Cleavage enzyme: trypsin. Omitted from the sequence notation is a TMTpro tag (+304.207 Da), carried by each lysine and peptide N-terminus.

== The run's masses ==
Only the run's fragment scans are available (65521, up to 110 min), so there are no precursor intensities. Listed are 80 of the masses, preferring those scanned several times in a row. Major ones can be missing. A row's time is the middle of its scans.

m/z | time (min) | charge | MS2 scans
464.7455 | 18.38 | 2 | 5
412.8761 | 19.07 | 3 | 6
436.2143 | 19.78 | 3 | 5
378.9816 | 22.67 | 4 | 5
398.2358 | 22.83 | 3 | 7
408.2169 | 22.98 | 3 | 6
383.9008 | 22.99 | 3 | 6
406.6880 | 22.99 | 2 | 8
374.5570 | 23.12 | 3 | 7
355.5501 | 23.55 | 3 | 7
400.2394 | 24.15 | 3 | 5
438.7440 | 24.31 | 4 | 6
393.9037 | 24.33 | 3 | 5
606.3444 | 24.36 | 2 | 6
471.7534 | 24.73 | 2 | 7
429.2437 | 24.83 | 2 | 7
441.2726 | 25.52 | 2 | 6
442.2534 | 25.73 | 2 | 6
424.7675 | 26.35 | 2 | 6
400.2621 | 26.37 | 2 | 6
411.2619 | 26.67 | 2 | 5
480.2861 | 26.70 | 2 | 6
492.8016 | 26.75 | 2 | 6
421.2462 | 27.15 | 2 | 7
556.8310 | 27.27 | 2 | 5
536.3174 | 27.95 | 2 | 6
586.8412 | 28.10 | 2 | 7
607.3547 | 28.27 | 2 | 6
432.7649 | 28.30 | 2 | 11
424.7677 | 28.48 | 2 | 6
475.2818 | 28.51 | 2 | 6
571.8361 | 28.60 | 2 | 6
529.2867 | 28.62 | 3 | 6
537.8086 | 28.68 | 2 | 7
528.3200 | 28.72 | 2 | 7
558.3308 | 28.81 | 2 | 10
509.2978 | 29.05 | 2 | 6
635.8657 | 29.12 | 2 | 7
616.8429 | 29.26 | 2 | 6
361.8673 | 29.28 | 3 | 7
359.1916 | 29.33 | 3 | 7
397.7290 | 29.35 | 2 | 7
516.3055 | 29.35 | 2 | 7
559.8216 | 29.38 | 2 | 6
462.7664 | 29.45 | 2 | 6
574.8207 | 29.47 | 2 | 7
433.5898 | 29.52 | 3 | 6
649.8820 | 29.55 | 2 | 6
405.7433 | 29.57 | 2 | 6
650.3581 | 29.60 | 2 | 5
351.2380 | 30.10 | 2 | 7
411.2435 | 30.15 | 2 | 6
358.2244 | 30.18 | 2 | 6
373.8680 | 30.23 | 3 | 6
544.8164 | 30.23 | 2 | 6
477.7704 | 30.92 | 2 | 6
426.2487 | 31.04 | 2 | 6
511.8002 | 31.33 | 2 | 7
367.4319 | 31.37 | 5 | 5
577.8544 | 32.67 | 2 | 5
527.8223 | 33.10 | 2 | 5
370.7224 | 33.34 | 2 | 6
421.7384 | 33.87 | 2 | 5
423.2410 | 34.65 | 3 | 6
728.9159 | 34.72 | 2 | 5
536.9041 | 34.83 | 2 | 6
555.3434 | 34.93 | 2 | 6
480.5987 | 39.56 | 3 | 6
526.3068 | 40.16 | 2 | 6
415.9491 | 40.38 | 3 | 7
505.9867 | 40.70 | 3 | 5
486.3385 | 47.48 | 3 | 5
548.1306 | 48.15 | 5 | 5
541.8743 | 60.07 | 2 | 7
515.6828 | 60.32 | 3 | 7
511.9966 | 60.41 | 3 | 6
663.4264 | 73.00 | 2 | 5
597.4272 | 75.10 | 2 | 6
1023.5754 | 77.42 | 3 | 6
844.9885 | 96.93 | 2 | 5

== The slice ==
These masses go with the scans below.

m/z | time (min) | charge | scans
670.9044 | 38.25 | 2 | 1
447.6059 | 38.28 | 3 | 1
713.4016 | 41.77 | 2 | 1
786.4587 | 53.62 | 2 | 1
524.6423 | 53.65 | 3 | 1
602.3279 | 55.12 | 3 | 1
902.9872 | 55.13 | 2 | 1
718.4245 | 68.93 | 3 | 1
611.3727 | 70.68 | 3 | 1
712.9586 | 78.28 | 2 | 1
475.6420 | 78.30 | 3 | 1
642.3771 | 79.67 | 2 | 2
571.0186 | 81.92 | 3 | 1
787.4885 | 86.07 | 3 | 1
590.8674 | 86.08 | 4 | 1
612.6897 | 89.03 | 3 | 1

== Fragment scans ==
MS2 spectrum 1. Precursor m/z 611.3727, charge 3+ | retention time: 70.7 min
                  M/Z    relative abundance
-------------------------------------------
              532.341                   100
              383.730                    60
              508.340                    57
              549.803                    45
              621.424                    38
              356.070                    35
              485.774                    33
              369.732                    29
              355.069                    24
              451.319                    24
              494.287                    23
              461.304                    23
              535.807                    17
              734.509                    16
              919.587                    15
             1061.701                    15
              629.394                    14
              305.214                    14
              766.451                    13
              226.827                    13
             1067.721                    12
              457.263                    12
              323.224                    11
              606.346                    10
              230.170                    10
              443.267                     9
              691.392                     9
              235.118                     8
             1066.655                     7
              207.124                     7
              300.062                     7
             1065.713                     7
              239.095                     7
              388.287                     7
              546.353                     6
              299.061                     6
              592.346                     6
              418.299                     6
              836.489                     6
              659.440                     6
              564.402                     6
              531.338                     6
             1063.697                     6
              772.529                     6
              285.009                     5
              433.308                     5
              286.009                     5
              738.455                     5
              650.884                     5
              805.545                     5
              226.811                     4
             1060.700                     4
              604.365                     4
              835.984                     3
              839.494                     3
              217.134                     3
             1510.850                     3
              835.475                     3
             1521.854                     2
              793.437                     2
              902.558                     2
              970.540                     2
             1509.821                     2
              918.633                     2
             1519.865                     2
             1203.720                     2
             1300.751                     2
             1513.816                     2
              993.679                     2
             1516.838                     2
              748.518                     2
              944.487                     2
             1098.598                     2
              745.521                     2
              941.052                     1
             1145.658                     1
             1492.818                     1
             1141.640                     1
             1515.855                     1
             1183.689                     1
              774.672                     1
Rank 1: GVAPHFGQLLGK
Certainty: 0.99
Fragment annotation: b3 = 532.341, b5²⁺ = 383.730, y2 = 508.340, b8²⁺ = 549.803, y3 = 621.424, b7²⁺ = 485.774, y1 = 451.319, b2 = 461.304, y4 = 734.509, y6 = 919.587, b4 = 629.394, tag ion = 305.214, b5 = 766.451, b6²⁺ = 457.263, b9²⁺ = 606.346, b11²⁺ = 691.392, int(PH) = 235.118, y7 = 1066.655, int(PH-CO) = 207.124, a2 = 433.308, a5 = 738.455, y9²⁺ = 650.884, y6-NH3 = 902.558, b7 = 970.540, y8 = 1203.720, b8 = 1098.598

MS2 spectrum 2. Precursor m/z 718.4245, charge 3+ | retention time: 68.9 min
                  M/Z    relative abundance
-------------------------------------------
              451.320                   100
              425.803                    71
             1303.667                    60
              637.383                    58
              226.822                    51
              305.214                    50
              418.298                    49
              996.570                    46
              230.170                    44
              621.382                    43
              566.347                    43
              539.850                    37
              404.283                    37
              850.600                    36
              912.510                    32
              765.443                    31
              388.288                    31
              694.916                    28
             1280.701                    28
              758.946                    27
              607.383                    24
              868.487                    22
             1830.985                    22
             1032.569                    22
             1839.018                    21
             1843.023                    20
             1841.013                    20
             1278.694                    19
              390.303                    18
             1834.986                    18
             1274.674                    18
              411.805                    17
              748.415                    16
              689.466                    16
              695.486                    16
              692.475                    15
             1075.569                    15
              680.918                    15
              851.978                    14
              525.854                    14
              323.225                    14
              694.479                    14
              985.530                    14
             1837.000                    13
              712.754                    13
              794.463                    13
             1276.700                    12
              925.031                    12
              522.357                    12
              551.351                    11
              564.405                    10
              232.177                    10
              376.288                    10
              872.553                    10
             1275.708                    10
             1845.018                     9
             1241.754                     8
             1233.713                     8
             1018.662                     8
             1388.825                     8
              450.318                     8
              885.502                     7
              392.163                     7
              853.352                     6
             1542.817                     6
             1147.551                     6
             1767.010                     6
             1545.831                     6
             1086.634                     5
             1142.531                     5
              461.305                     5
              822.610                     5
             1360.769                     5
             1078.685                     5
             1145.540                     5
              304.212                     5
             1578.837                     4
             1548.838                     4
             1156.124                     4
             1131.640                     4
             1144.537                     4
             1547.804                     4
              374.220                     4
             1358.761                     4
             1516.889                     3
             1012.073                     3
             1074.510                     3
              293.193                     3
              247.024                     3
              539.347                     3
Rank 1: LKPMYFQADK
Certainty: 0.99
Fragment annotation: y1 = 451.320, b2²⁺ = 425.803, y8 = 1303.667, y3 = 637.383, tag ion = 305.214, b1 = 418.298, b5²⁺ = 621.382, y2 = 566.347, b4²⁺ = 539.850, b2 = 850.600, y5 = 912.510, y4 = 765.443, b6²⁺ = 694.916, b7²⁺ = 758.946, y9²⁺ = 868.487, a1 = 390.303, y4-NH3 = 748.415, y6 = 1075.569, b9²⁺ = 851.978, precursor-NH3³⁺ = 712.754, b8²⁺ = 794.463, b5 = 1241.754, b6 = 1388.825, int(PMY) = 392.163, a2 = 822.610, b4 = 1078.685, y4-H2O²⁺ = 374.220, b7 = 1516.889

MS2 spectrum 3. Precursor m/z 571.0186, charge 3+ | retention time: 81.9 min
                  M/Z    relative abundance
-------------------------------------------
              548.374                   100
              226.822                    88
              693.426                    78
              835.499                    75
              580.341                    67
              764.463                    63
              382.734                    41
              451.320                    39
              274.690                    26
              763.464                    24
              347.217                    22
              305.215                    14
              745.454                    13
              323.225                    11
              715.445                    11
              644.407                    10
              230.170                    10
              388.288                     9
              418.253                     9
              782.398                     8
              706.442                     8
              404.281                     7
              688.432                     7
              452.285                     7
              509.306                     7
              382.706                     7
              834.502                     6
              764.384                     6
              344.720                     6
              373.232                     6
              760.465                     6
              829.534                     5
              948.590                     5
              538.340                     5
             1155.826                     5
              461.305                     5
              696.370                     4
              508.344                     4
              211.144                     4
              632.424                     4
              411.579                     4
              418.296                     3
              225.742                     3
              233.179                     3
Rank 1: FGALAALGGTPK
Certainty: 0.99
Fragment annotation: y2 = 548.374, b4 = 693.426, b6 = 835.499, b3 = 580.341, b5 = 764.463, y1 = 451.320, y2²⁺ = 274.690, y5 = 763.464, tag ion = 305.215, y5-H2O = 745.454, y4 = 706.442, y4-H2O = 688.432, b1 = 452.285, b2 = 509.306, y4-H2O²⁺ = 344.720, y5-H2O²⁺ = 373.232, b7 = 948.590

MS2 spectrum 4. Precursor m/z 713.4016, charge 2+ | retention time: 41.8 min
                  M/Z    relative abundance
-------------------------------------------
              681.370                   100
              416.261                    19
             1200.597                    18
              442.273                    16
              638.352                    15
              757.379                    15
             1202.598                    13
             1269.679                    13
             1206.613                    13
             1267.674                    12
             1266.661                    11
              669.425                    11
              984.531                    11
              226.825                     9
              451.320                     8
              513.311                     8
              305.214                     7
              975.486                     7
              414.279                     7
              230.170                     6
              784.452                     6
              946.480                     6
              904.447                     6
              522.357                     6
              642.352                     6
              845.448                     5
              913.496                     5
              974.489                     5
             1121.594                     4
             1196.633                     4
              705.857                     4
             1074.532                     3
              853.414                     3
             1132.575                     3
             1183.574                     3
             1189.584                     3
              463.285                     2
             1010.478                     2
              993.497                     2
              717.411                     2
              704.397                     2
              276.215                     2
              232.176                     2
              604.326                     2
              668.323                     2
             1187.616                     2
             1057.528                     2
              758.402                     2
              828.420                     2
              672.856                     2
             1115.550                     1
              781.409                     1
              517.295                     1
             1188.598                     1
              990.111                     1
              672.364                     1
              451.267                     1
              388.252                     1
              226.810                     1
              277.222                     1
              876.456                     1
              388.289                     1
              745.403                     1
Rank 1: HAEDFAK
Certainty: 0.99
Fragment annotation: b1 = 442.273, b4 = 757.379, y3 = 669.425, y6 = 984.531, y1 = 451.320, b2 = 513.311, tag ion = 305.214, b6 = 975.486, a1 = 414.279, y4 = 784.452, b5 = 904.447, y2 = 522.357, b3 = 642.352, y5 = 913.496, precursor-H2O²⁺ = 704.397, a5 = 876.456
Looks chimeric with: M[+15.9949]ESINDQIR/2 at m/z 713.37, with y3 = 416.261, b3 = 668.323, b4 = 781.409, y7 = 845.448, y8 = 974.489, b6 = 1010.478

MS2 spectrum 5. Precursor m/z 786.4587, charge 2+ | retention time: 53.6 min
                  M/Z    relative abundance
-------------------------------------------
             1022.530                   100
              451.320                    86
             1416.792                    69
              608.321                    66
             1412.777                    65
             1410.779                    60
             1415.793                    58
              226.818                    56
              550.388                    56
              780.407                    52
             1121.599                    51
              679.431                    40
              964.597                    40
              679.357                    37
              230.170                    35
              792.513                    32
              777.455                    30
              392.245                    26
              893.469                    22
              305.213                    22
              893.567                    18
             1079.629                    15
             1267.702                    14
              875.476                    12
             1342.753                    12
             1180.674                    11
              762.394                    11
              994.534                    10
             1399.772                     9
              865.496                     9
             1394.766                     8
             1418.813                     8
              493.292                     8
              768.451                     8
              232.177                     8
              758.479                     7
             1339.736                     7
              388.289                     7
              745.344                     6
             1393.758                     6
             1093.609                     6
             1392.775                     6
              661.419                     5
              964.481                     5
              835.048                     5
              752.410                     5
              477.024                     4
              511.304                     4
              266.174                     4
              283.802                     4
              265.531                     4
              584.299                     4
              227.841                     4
Rank 1: STDATLEVK
Certainty: 0.60
Alternative assignments: STDATIEVK, probability 0.35
These differ only by I and L, which have the same mass.
Fragment annotation under the best match: b7 = 1022.530, y1 = 451.320, b3 = 608.321, y2 = 550.388, b5 = 780.407, b8 = 1121.599, y3 = 679.431, y6 = 964.597, b4 = 679.357, y4 = 792.513, precursor-H2O²⁺ = 777.455, b1 = 392.245, tag ion = 305.213, y5 = 893.567, y7 = 1079.629, b6-H2O = 875.476, y8 = 1180.674, b5-H2O = 762.394, a7 = 994.534, b2 = 493.292, a8 = 1093.609, y3-H2O = 661.419, a5 = 752.410

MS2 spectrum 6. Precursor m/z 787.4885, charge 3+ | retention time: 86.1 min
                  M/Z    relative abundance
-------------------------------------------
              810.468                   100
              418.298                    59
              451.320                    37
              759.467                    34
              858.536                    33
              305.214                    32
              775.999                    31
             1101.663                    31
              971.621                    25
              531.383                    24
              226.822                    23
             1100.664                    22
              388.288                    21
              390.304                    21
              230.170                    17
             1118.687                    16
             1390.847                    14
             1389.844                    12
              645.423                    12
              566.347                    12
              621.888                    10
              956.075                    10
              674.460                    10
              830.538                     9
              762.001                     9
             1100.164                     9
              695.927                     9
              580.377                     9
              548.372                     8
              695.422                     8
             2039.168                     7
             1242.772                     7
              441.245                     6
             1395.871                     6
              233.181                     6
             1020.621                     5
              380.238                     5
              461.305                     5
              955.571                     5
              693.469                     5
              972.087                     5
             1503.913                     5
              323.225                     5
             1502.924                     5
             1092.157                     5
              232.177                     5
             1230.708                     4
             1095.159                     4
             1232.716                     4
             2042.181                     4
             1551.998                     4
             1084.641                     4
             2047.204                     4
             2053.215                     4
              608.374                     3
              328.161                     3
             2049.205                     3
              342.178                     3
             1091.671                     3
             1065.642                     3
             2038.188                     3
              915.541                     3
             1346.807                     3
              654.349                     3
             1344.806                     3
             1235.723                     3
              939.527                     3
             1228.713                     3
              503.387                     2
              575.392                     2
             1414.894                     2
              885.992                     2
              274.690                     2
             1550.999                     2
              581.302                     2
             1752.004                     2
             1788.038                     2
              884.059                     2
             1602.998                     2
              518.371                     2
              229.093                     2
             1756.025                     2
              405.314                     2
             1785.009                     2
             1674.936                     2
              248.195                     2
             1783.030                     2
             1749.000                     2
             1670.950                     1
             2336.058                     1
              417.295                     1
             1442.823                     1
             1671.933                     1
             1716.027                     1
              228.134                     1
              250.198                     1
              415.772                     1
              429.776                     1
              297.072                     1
Rank 1: IINNVIFKPFDK
Certainty: 0.99
Fragment annotation: y4 = 810.468, b1 = 418.298, y1 = 451.320, b4 = 759.467, b5 = 858.536, tag ion = 305.214, b8²⁺ = 775.999, b7-NH3 = 1101.663, b6 = 971.621, b2 = 531.383, a1 = 390.304, b7 = 1118.687, y6+i = 1390.847, y6 = 1389.844, b3 = 645.423, y2 = 566.347, y5²⁺ = 621.888, b11²⁺+i = 956.075, a5 = 830.538, y6²⁺+i = 695.927, int(FK) = 580.377, y6²⁺ = 695.422, y5 = 1242.772, int(INNV) = 441.245, b11²⁺ = 955.571, y11²⁺ = 972.087, y7 = 1502.924, b8+i = 1551.998, int(NNV) = 328.161, int(INN) = 342.178, y10²⁺ = 915.541, a2 = 503.387, b8 = 1550.999, int(NN) = 229.093, y9 = 1716.027, int(IN) = 228.134

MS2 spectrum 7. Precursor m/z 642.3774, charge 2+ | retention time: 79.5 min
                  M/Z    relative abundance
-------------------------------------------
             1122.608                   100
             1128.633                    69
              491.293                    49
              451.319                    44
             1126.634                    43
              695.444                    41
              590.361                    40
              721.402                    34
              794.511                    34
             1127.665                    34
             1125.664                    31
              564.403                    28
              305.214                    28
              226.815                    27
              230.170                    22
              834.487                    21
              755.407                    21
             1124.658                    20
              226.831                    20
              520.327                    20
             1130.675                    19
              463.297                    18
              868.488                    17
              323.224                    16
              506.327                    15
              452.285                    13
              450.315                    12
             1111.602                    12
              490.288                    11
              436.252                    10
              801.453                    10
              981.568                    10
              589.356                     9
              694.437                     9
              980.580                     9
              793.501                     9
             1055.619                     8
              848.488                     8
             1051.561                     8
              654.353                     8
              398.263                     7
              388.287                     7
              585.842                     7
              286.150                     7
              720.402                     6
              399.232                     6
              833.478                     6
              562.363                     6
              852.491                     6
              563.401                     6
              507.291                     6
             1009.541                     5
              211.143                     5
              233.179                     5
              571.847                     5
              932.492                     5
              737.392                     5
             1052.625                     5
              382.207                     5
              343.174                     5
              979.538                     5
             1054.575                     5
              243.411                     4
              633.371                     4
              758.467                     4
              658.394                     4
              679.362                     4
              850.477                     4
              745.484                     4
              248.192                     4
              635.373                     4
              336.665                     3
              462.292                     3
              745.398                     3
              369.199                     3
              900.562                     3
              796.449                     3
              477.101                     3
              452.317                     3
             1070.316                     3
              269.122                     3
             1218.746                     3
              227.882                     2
Rank 1: MAFTLLQR
Certainty: 0.90
Fragment annotation: tag ion = 305.214, b4 = 755.407, b5 = 868.488, b1 = 436.252, b6 = 981.568, y7 = 848.488, b3 = 654.353, y2-NH3 = 286.150, y3-NH3 = 399.232, b2 = 507.291, b4-H2O = 737.392, precursor-H2O²⁺ = 633.371, b5-H2O = 850.477

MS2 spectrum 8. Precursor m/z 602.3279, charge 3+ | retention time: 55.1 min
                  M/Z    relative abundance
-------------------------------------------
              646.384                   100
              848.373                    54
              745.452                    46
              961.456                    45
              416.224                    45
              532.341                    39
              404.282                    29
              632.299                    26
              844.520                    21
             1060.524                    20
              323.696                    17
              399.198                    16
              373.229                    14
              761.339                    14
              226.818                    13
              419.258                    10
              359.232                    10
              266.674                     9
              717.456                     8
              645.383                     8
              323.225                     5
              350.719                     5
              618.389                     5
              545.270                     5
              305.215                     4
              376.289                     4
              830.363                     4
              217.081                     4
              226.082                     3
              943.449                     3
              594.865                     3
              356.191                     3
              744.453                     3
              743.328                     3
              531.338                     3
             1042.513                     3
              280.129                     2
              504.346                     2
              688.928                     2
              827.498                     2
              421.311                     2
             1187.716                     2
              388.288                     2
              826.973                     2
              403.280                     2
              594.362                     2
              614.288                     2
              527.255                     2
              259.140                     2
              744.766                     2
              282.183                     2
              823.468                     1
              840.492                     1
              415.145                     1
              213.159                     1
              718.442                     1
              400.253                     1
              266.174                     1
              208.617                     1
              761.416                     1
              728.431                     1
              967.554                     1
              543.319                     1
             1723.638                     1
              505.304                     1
Rank 1: VQNVVISESEPGSR
Certainty: 0.99
Fragment annotation: b3 = 646.384, y8 = 848.373, b4 = 745.452, y9 = 961.456, y4 = 416.224, b2 = 532.341, b1 = 404.282, y6 = 632.299, b5 = 844.520, y10 = 1060.524, y4-NH3 = 399.198, y7 = 761.339, a4 = 717.456, a3 = 618.389, y5 = 545.270, tag ion = 305.215, a1 = 376.289, y8-H2O = 830.363, int(SE) = 217.081, y9-H2O = 943.449, y7-H2O = 743.328, y10-H2O = 1042.513, a2 = 504.346, b5-NH3 = 827.498, y6-H2O = 614.288, y5-H2O = 527.255, int(VI) = 213.159, y4²⁺ = 208.617, b4-NH3 = 728.431

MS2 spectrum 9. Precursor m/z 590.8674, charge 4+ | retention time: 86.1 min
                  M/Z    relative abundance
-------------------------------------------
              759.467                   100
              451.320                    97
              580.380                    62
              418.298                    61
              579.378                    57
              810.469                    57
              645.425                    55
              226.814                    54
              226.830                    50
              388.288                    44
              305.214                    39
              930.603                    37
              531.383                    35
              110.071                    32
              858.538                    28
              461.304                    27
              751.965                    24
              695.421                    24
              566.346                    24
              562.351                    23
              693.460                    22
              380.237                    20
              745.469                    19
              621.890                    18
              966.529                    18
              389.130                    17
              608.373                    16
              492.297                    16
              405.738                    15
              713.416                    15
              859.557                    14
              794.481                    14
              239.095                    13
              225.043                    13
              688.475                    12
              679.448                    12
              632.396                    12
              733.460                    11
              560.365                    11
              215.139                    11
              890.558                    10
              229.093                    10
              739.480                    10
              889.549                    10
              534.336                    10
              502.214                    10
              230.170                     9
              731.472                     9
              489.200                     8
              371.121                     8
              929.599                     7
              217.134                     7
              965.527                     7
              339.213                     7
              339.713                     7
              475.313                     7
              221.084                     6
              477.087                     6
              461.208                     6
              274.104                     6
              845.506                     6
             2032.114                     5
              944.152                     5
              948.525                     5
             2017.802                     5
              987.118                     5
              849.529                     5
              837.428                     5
The same neutral mass as scan 6, at another charge and at about the same time. Shared peaks include that scan's b3, b4, b5, y1, y2, y4, y5²⁺ and y6²⁺.
Rank 1: IINNVIFKPFDK
Certainty: 0.99
Fragment annotation: b4 = 759.467, y1 = 451.320, b1 = 418.298, y4 = 810.469, b3 = 645.425, tag ion = 305.214, b2 = 531.383, b5 = 858.538, y7²⁺ = 751.965, y6²⁺ = 695.421, y2 = 566.346, int(IFK) = 693.460, y5²⁺ = 621.890, y4²⁺ = 405.738, y3 = 713.416, b10-NH3²⁺ = 889.549, a4 = 731.472

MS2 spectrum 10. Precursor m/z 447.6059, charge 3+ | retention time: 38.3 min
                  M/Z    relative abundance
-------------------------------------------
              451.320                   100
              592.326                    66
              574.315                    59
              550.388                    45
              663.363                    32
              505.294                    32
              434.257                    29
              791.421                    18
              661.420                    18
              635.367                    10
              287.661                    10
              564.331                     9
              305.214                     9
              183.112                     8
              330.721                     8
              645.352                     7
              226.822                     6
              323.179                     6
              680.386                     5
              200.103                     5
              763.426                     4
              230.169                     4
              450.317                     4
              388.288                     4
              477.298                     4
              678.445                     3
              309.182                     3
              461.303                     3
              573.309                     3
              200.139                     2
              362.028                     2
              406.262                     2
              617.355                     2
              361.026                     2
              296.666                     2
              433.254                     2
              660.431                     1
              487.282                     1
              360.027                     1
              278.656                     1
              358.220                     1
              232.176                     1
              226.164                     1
Rank 1: EASAQVK
Certainty: 0.99
Fragment annotation: y1 = 451.320, b3 = 592.326, b3-H2O = 574.315, y2 = 550.388, b4 = 663.363, b2 = 505.294, b1 = 434.257, b5 = 791.421, y3-NH3 = 661.420, a4 = 635.367, a3 = 564.331, tag ion = 305.214, b4-H2O = 645.352, int(AQ) = 200.103, a5 = 763.426, a2 = 477.298, y3 = 678.445, a1 = 406.262, b2-H2O = 487.282, y1²⁺ = 226.164

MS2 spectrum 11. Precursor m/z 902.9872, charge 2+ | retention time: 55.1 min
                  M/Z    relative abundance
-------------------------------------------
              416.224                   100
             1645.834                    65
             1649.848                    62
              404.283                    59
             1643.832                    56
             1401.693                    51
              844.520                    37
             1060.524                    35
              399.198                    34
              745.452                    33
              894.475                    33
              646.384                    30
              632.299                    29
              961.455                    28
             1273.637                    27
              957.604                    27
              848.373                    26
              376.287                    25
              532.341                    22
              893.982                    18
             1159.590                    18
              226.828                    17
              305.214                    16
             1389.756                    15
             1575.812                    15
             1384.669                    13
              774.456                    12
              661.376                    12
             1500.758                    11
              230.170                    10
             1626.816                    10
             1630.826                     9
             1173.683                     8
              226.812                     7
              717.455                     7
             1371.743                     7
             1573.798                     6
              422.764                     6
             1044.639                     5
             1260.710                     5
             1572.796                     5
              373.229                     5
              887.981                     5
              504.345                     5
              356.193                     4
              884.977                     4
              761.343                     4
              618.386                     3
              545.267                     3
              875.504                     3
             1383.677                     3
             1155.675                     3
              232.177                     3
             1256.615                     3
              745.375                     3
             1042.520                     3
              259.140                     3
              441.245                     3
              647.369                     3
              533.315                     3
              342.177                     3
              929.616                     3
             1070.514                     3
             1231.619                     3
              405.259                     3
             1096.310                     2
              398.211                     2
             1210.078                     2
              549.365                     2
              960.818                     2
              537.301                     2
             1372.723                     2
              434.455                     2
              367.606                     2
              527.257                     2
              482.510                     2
Same neutral mass as scan 8, at another charge and at about the same time. Recurring here: scan 8's b5, y4, y5, y6, y7, y8, y9 and y10.
Rank 1: VQNVVISESEPGSR
Certainty: 0.99
Fragment annotation: y4 = 416.224, b1 = 404.283, y13 = 1401.693, b5 = 844.520, y10 = 1060.524, y4-NH3 = 399.198, b4 = 745.452, precursor-NH3²⁺ = 894.475, b3 = 646.384, y6 = 632.299, y9 = 961.455, y12 = 1273.637, b6 = 957.604, y8 = 848.373, a1 = 376.287, b2 = 532.341, precursor-H2O²⁺ = 893.982, y11 = 1159.590, tag ion = 305.214, b10 = 1389.756, y13-NH3 = 1384.669, b8 = 1173.683, a4 = 717.455, b10-H2O = 1371.743, b7 = 1044.639, b9 = 1260.710, a2 = 504.345, y7 = 761.343, a3 = 618.386, y5 = 545.267, y13-H2O = 1383.677, b8-H2O = 1155.675, y12-NH3 = 1256.615, y10-H2O = 1042.520, int(QNVV) = 441.245, int(QNV) = 342.177, a6 = 929.616, y4-H2O = 398.211, b10-NH3 = 1372.723, y5-H2O = 527.257

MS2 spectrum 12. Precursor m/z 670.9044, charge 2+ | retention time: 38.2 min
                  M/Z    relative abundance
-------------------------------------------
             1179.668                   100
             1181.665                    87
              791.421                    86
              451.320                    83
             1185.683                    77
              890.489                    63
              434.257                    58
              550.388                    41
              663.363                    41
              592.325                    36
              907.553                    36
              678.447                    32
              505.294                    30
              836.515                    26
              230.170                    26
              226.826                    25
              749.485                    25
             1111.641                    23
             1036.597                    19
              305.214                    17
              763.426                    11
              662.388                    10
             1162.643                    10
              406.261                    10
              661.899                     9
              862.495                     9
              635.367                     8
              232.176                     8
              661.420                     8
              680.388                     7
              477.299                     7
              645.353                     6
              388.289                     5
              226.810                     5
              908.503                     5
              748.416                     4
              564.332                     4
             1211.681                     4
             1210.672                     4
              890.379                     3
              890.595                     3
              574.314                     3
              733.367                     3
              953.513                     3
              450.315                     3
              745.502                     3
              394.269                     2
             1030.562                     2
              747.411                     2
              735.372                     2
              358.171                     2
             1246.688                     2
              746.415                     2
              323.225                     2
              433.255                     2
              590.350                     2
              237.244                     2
Same neutral mass as scan 10, in a different charge state and at about the same time. Recurring here: scan 10's b1, b2, b3, b4, b5, y1, y2 and y3.
Rank 1: EASAQVK
Certainty: 0.99
Fragment annotation: b5 = 791.421, y1 = 451.320, b6 = 890.489, b1 = 434.257, y2 = 550.388, b4 = 663.363, b3 = 592.325, y6 = 907.553, y3 = 678.447, b2 = 505.294, y5 = 836.515, y4 = 749.485, tag ion = 305.214, a5 = 763.426, precursor-NH3²⁺ = 662.388, a1 = 406.261, precursor-H2O²⁺ = 661.899, a6 = 862.495, a4 = 635.367, y3-NH3 = 661.420, a2 = 477.299, b4-H2O = 645.353, a3 = 564.332, b3-H2O = 574.314, int(ASAQ) = 358.171

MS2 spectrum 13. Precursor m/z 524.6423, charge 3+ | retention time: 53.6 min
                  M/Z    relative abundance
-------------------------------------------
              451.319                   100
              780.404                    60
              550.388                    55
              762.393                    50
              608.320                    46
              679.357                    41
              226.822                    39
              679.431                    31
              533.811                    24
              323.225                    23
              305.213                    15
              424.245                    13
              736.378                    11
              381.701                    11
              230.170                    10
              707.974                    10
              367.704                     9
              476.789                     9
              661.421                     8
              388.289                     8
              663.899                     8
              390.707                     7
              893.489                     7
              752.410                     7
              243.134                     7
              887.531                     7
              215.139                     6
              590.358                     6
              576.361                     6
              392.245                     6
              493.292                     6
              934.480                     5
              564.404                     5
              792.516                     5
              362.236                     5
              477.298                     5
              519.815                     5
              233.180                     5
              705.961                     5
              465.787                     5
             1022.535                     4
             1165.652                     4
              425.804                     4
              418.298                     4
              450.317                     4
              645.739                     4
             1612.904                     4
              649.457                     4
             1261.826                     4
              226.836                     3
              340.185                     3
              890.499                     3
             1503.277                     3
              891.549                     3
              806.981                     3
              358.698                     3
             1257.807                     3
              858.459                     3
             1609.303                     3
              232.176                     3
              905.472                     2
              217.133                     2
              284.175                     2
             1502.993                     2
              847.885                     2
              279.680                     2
Rank 1: STDATLEVK
Certainty: 0.60
Alternative assignments: STDATIEVK, probability 0.35
These differ only by I and L, which have the same mass.
Fragment annotation under the best match: y1 = 451.319, b5 = 780.404, y2 = 550.388, b5-H2O = 762.393, b3 = 608.320, b4 = 679.357, y3 = 679.431, tag ion = 305.213, y3-H2O = 661.421, b6 = 893.489, a5 = 752.410, int(LE) = 243.134, int(TL) = 215.139, b1 = 392.245, b2 = 493.292, y4 = 792.516, b7 = 1022.535

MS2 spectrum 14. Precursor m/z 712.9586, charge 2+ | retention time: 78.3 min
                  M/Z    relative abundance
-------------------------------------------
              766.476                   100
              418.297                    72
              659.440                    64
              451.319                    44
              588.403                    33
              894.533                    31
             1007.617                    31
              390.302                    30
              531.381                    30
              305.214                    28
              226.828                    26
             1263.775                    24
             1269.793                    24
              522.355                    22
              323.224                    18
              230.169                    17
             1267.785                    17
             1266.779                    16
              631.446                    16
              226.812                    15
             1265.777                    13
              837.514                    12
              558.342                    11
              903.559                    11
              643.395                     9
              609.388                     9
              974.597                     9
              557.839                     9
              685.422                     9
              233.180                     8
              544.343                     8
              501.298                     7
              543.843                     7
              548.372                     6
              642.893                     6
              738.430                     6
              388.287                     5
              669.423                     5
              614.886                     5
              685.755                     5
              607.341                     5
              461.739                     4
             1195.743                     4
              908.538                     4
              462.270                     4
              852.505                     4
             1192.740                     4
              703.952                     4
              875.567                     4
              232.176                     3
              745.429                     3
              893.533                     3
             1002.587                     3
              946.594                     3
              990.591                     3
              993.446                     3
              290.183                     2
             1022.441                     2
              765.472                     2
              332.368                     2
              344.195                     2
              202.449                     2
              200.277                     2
Rank 1: ILGAPFAK
Certainty: 0.99
Fragment annotation: y4 = 766.476, b1 = 418.297, b4 = 659.440, y1 = 451.319, b3 = 588.403, y6 = 894.533, y7 = 1007.617, a1 = 390.302, b2 = 531.381, tag ion = 305.214, y2 = 522.355, a4 = 631.446, y5 = 837.514, b6 = 903.559, b7 = 974.597, y3 = 669.423, precursor-H2O²⁺ = 703.952, a6 = 875.567, y7-NH3 = 990.591

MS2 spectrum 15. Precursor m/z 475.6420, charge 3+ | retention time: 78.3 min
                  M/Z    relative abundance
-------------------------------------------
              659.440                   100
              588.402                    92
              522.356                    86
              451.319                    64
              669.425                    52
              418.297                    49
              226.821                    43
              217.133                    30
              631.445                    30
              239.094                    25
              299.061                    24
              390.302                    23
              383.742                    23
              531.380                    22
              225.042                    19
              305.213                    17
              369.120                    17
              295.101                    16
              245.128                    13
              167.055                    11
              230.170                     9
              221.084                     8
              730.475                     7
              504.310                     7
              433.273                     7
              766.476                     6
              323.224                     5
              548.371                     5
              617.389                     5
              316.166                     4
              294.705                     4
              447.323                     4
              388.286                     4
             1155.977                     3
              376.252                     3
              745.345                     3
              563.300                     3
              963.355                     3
Same neutral mass as scan 14, in a different charge state and at about the same time. The peaks in common include that scan's b1, b2, b3, b4, y1, y2, y3 and y4.
Rank 1: ILGAPFAK
Certainty: 0.99
Fragment annotation: b4 = 659.440, b3 = 588.402, y2 = 522.356, y1 = 451.319, y3 = 669.425, b1 = 418.297, int(PF-CO) = 217.133, a4 = 631.445, a1 = 390.302, y4²⁺ = 383.742, b2 = 531.380, tag ion = 305.213, int(PF) = 245.128, y7²⁺ = 504.310, y4 = 766.476, int(APF) = 316.166

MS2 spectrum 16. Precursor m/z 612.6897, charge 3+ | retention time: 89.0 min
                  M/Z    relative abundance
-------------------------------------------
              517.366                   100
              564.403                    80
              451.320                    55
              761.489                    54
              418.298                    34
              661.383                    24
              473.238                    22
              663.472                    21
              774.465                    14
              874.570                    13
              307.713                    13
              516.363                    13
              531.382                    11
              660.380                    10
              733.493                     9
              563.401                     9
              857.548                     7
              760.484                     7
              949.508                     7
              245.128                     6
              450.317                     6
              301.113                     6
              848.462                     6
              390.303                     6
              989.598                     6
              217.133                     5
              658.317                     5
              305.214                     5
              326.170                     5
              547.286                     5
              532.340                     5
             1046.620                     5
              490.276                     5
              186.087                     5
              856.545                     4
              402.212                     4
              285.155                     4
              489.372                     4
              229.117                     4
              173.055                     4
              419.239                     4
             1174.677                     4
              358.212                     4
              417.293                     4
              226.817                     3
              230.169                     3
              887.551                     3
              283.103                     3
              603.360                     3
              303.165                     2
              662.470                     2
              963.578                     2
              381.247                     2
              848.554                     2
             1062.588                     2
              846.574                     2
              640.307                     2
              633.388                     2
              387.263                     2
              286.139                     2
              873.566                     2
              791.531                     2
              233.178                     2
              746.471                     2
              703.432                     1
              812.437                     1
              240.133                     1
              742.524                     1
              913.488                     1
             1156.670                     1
Rank 1: INELLTSTGLAPFR
Certainty: 0.99
Fragment annotation: b1 = 418.298, b3 = 661.383, b4 = 774.465, y6 = 660.380, y9 = 949.508, y8 = 848.462, a1 = 390.303, tag ion = 305.214, b2 = 532.340, y4 = 490.276, y3-NH3 = 402.212, y3 = 419.239, b5 = 887.551, y5 = 603.360, y10 = 1062.588, a3 = 633.388, a4 = 746.471

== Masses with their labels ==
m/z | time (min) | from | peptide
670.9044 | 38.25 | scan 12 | EASAQVK
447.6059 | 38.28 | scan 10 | EASAQVK
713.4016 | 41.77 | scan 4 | HAEDFAK
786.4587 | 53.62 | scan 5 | STDATLEVK (I or L uncertain)
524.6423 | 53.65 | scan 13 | STDATLEVK (I or L uncertain)
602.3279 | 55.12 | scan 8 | VQNVVISESEPGSR
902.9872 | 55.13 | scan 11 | VQNVVISESEPGSR
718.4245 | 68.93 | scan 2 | LKPMYFQADK
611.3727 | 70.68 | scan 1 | GVAPHFGQLLGK
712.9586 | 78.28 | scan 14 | ILGAPFAK
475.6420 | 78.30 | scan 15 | ILGAPFAK
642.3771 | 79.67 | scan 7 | MAFTLLQR
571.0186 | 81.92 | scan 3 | FGALAALGGTPK
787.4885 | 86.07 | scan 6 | IINNVIFKPFDK
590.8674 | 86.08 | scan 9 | IINNVIFKPFDK
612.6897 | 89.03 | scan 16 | INELLTSTGLAPFR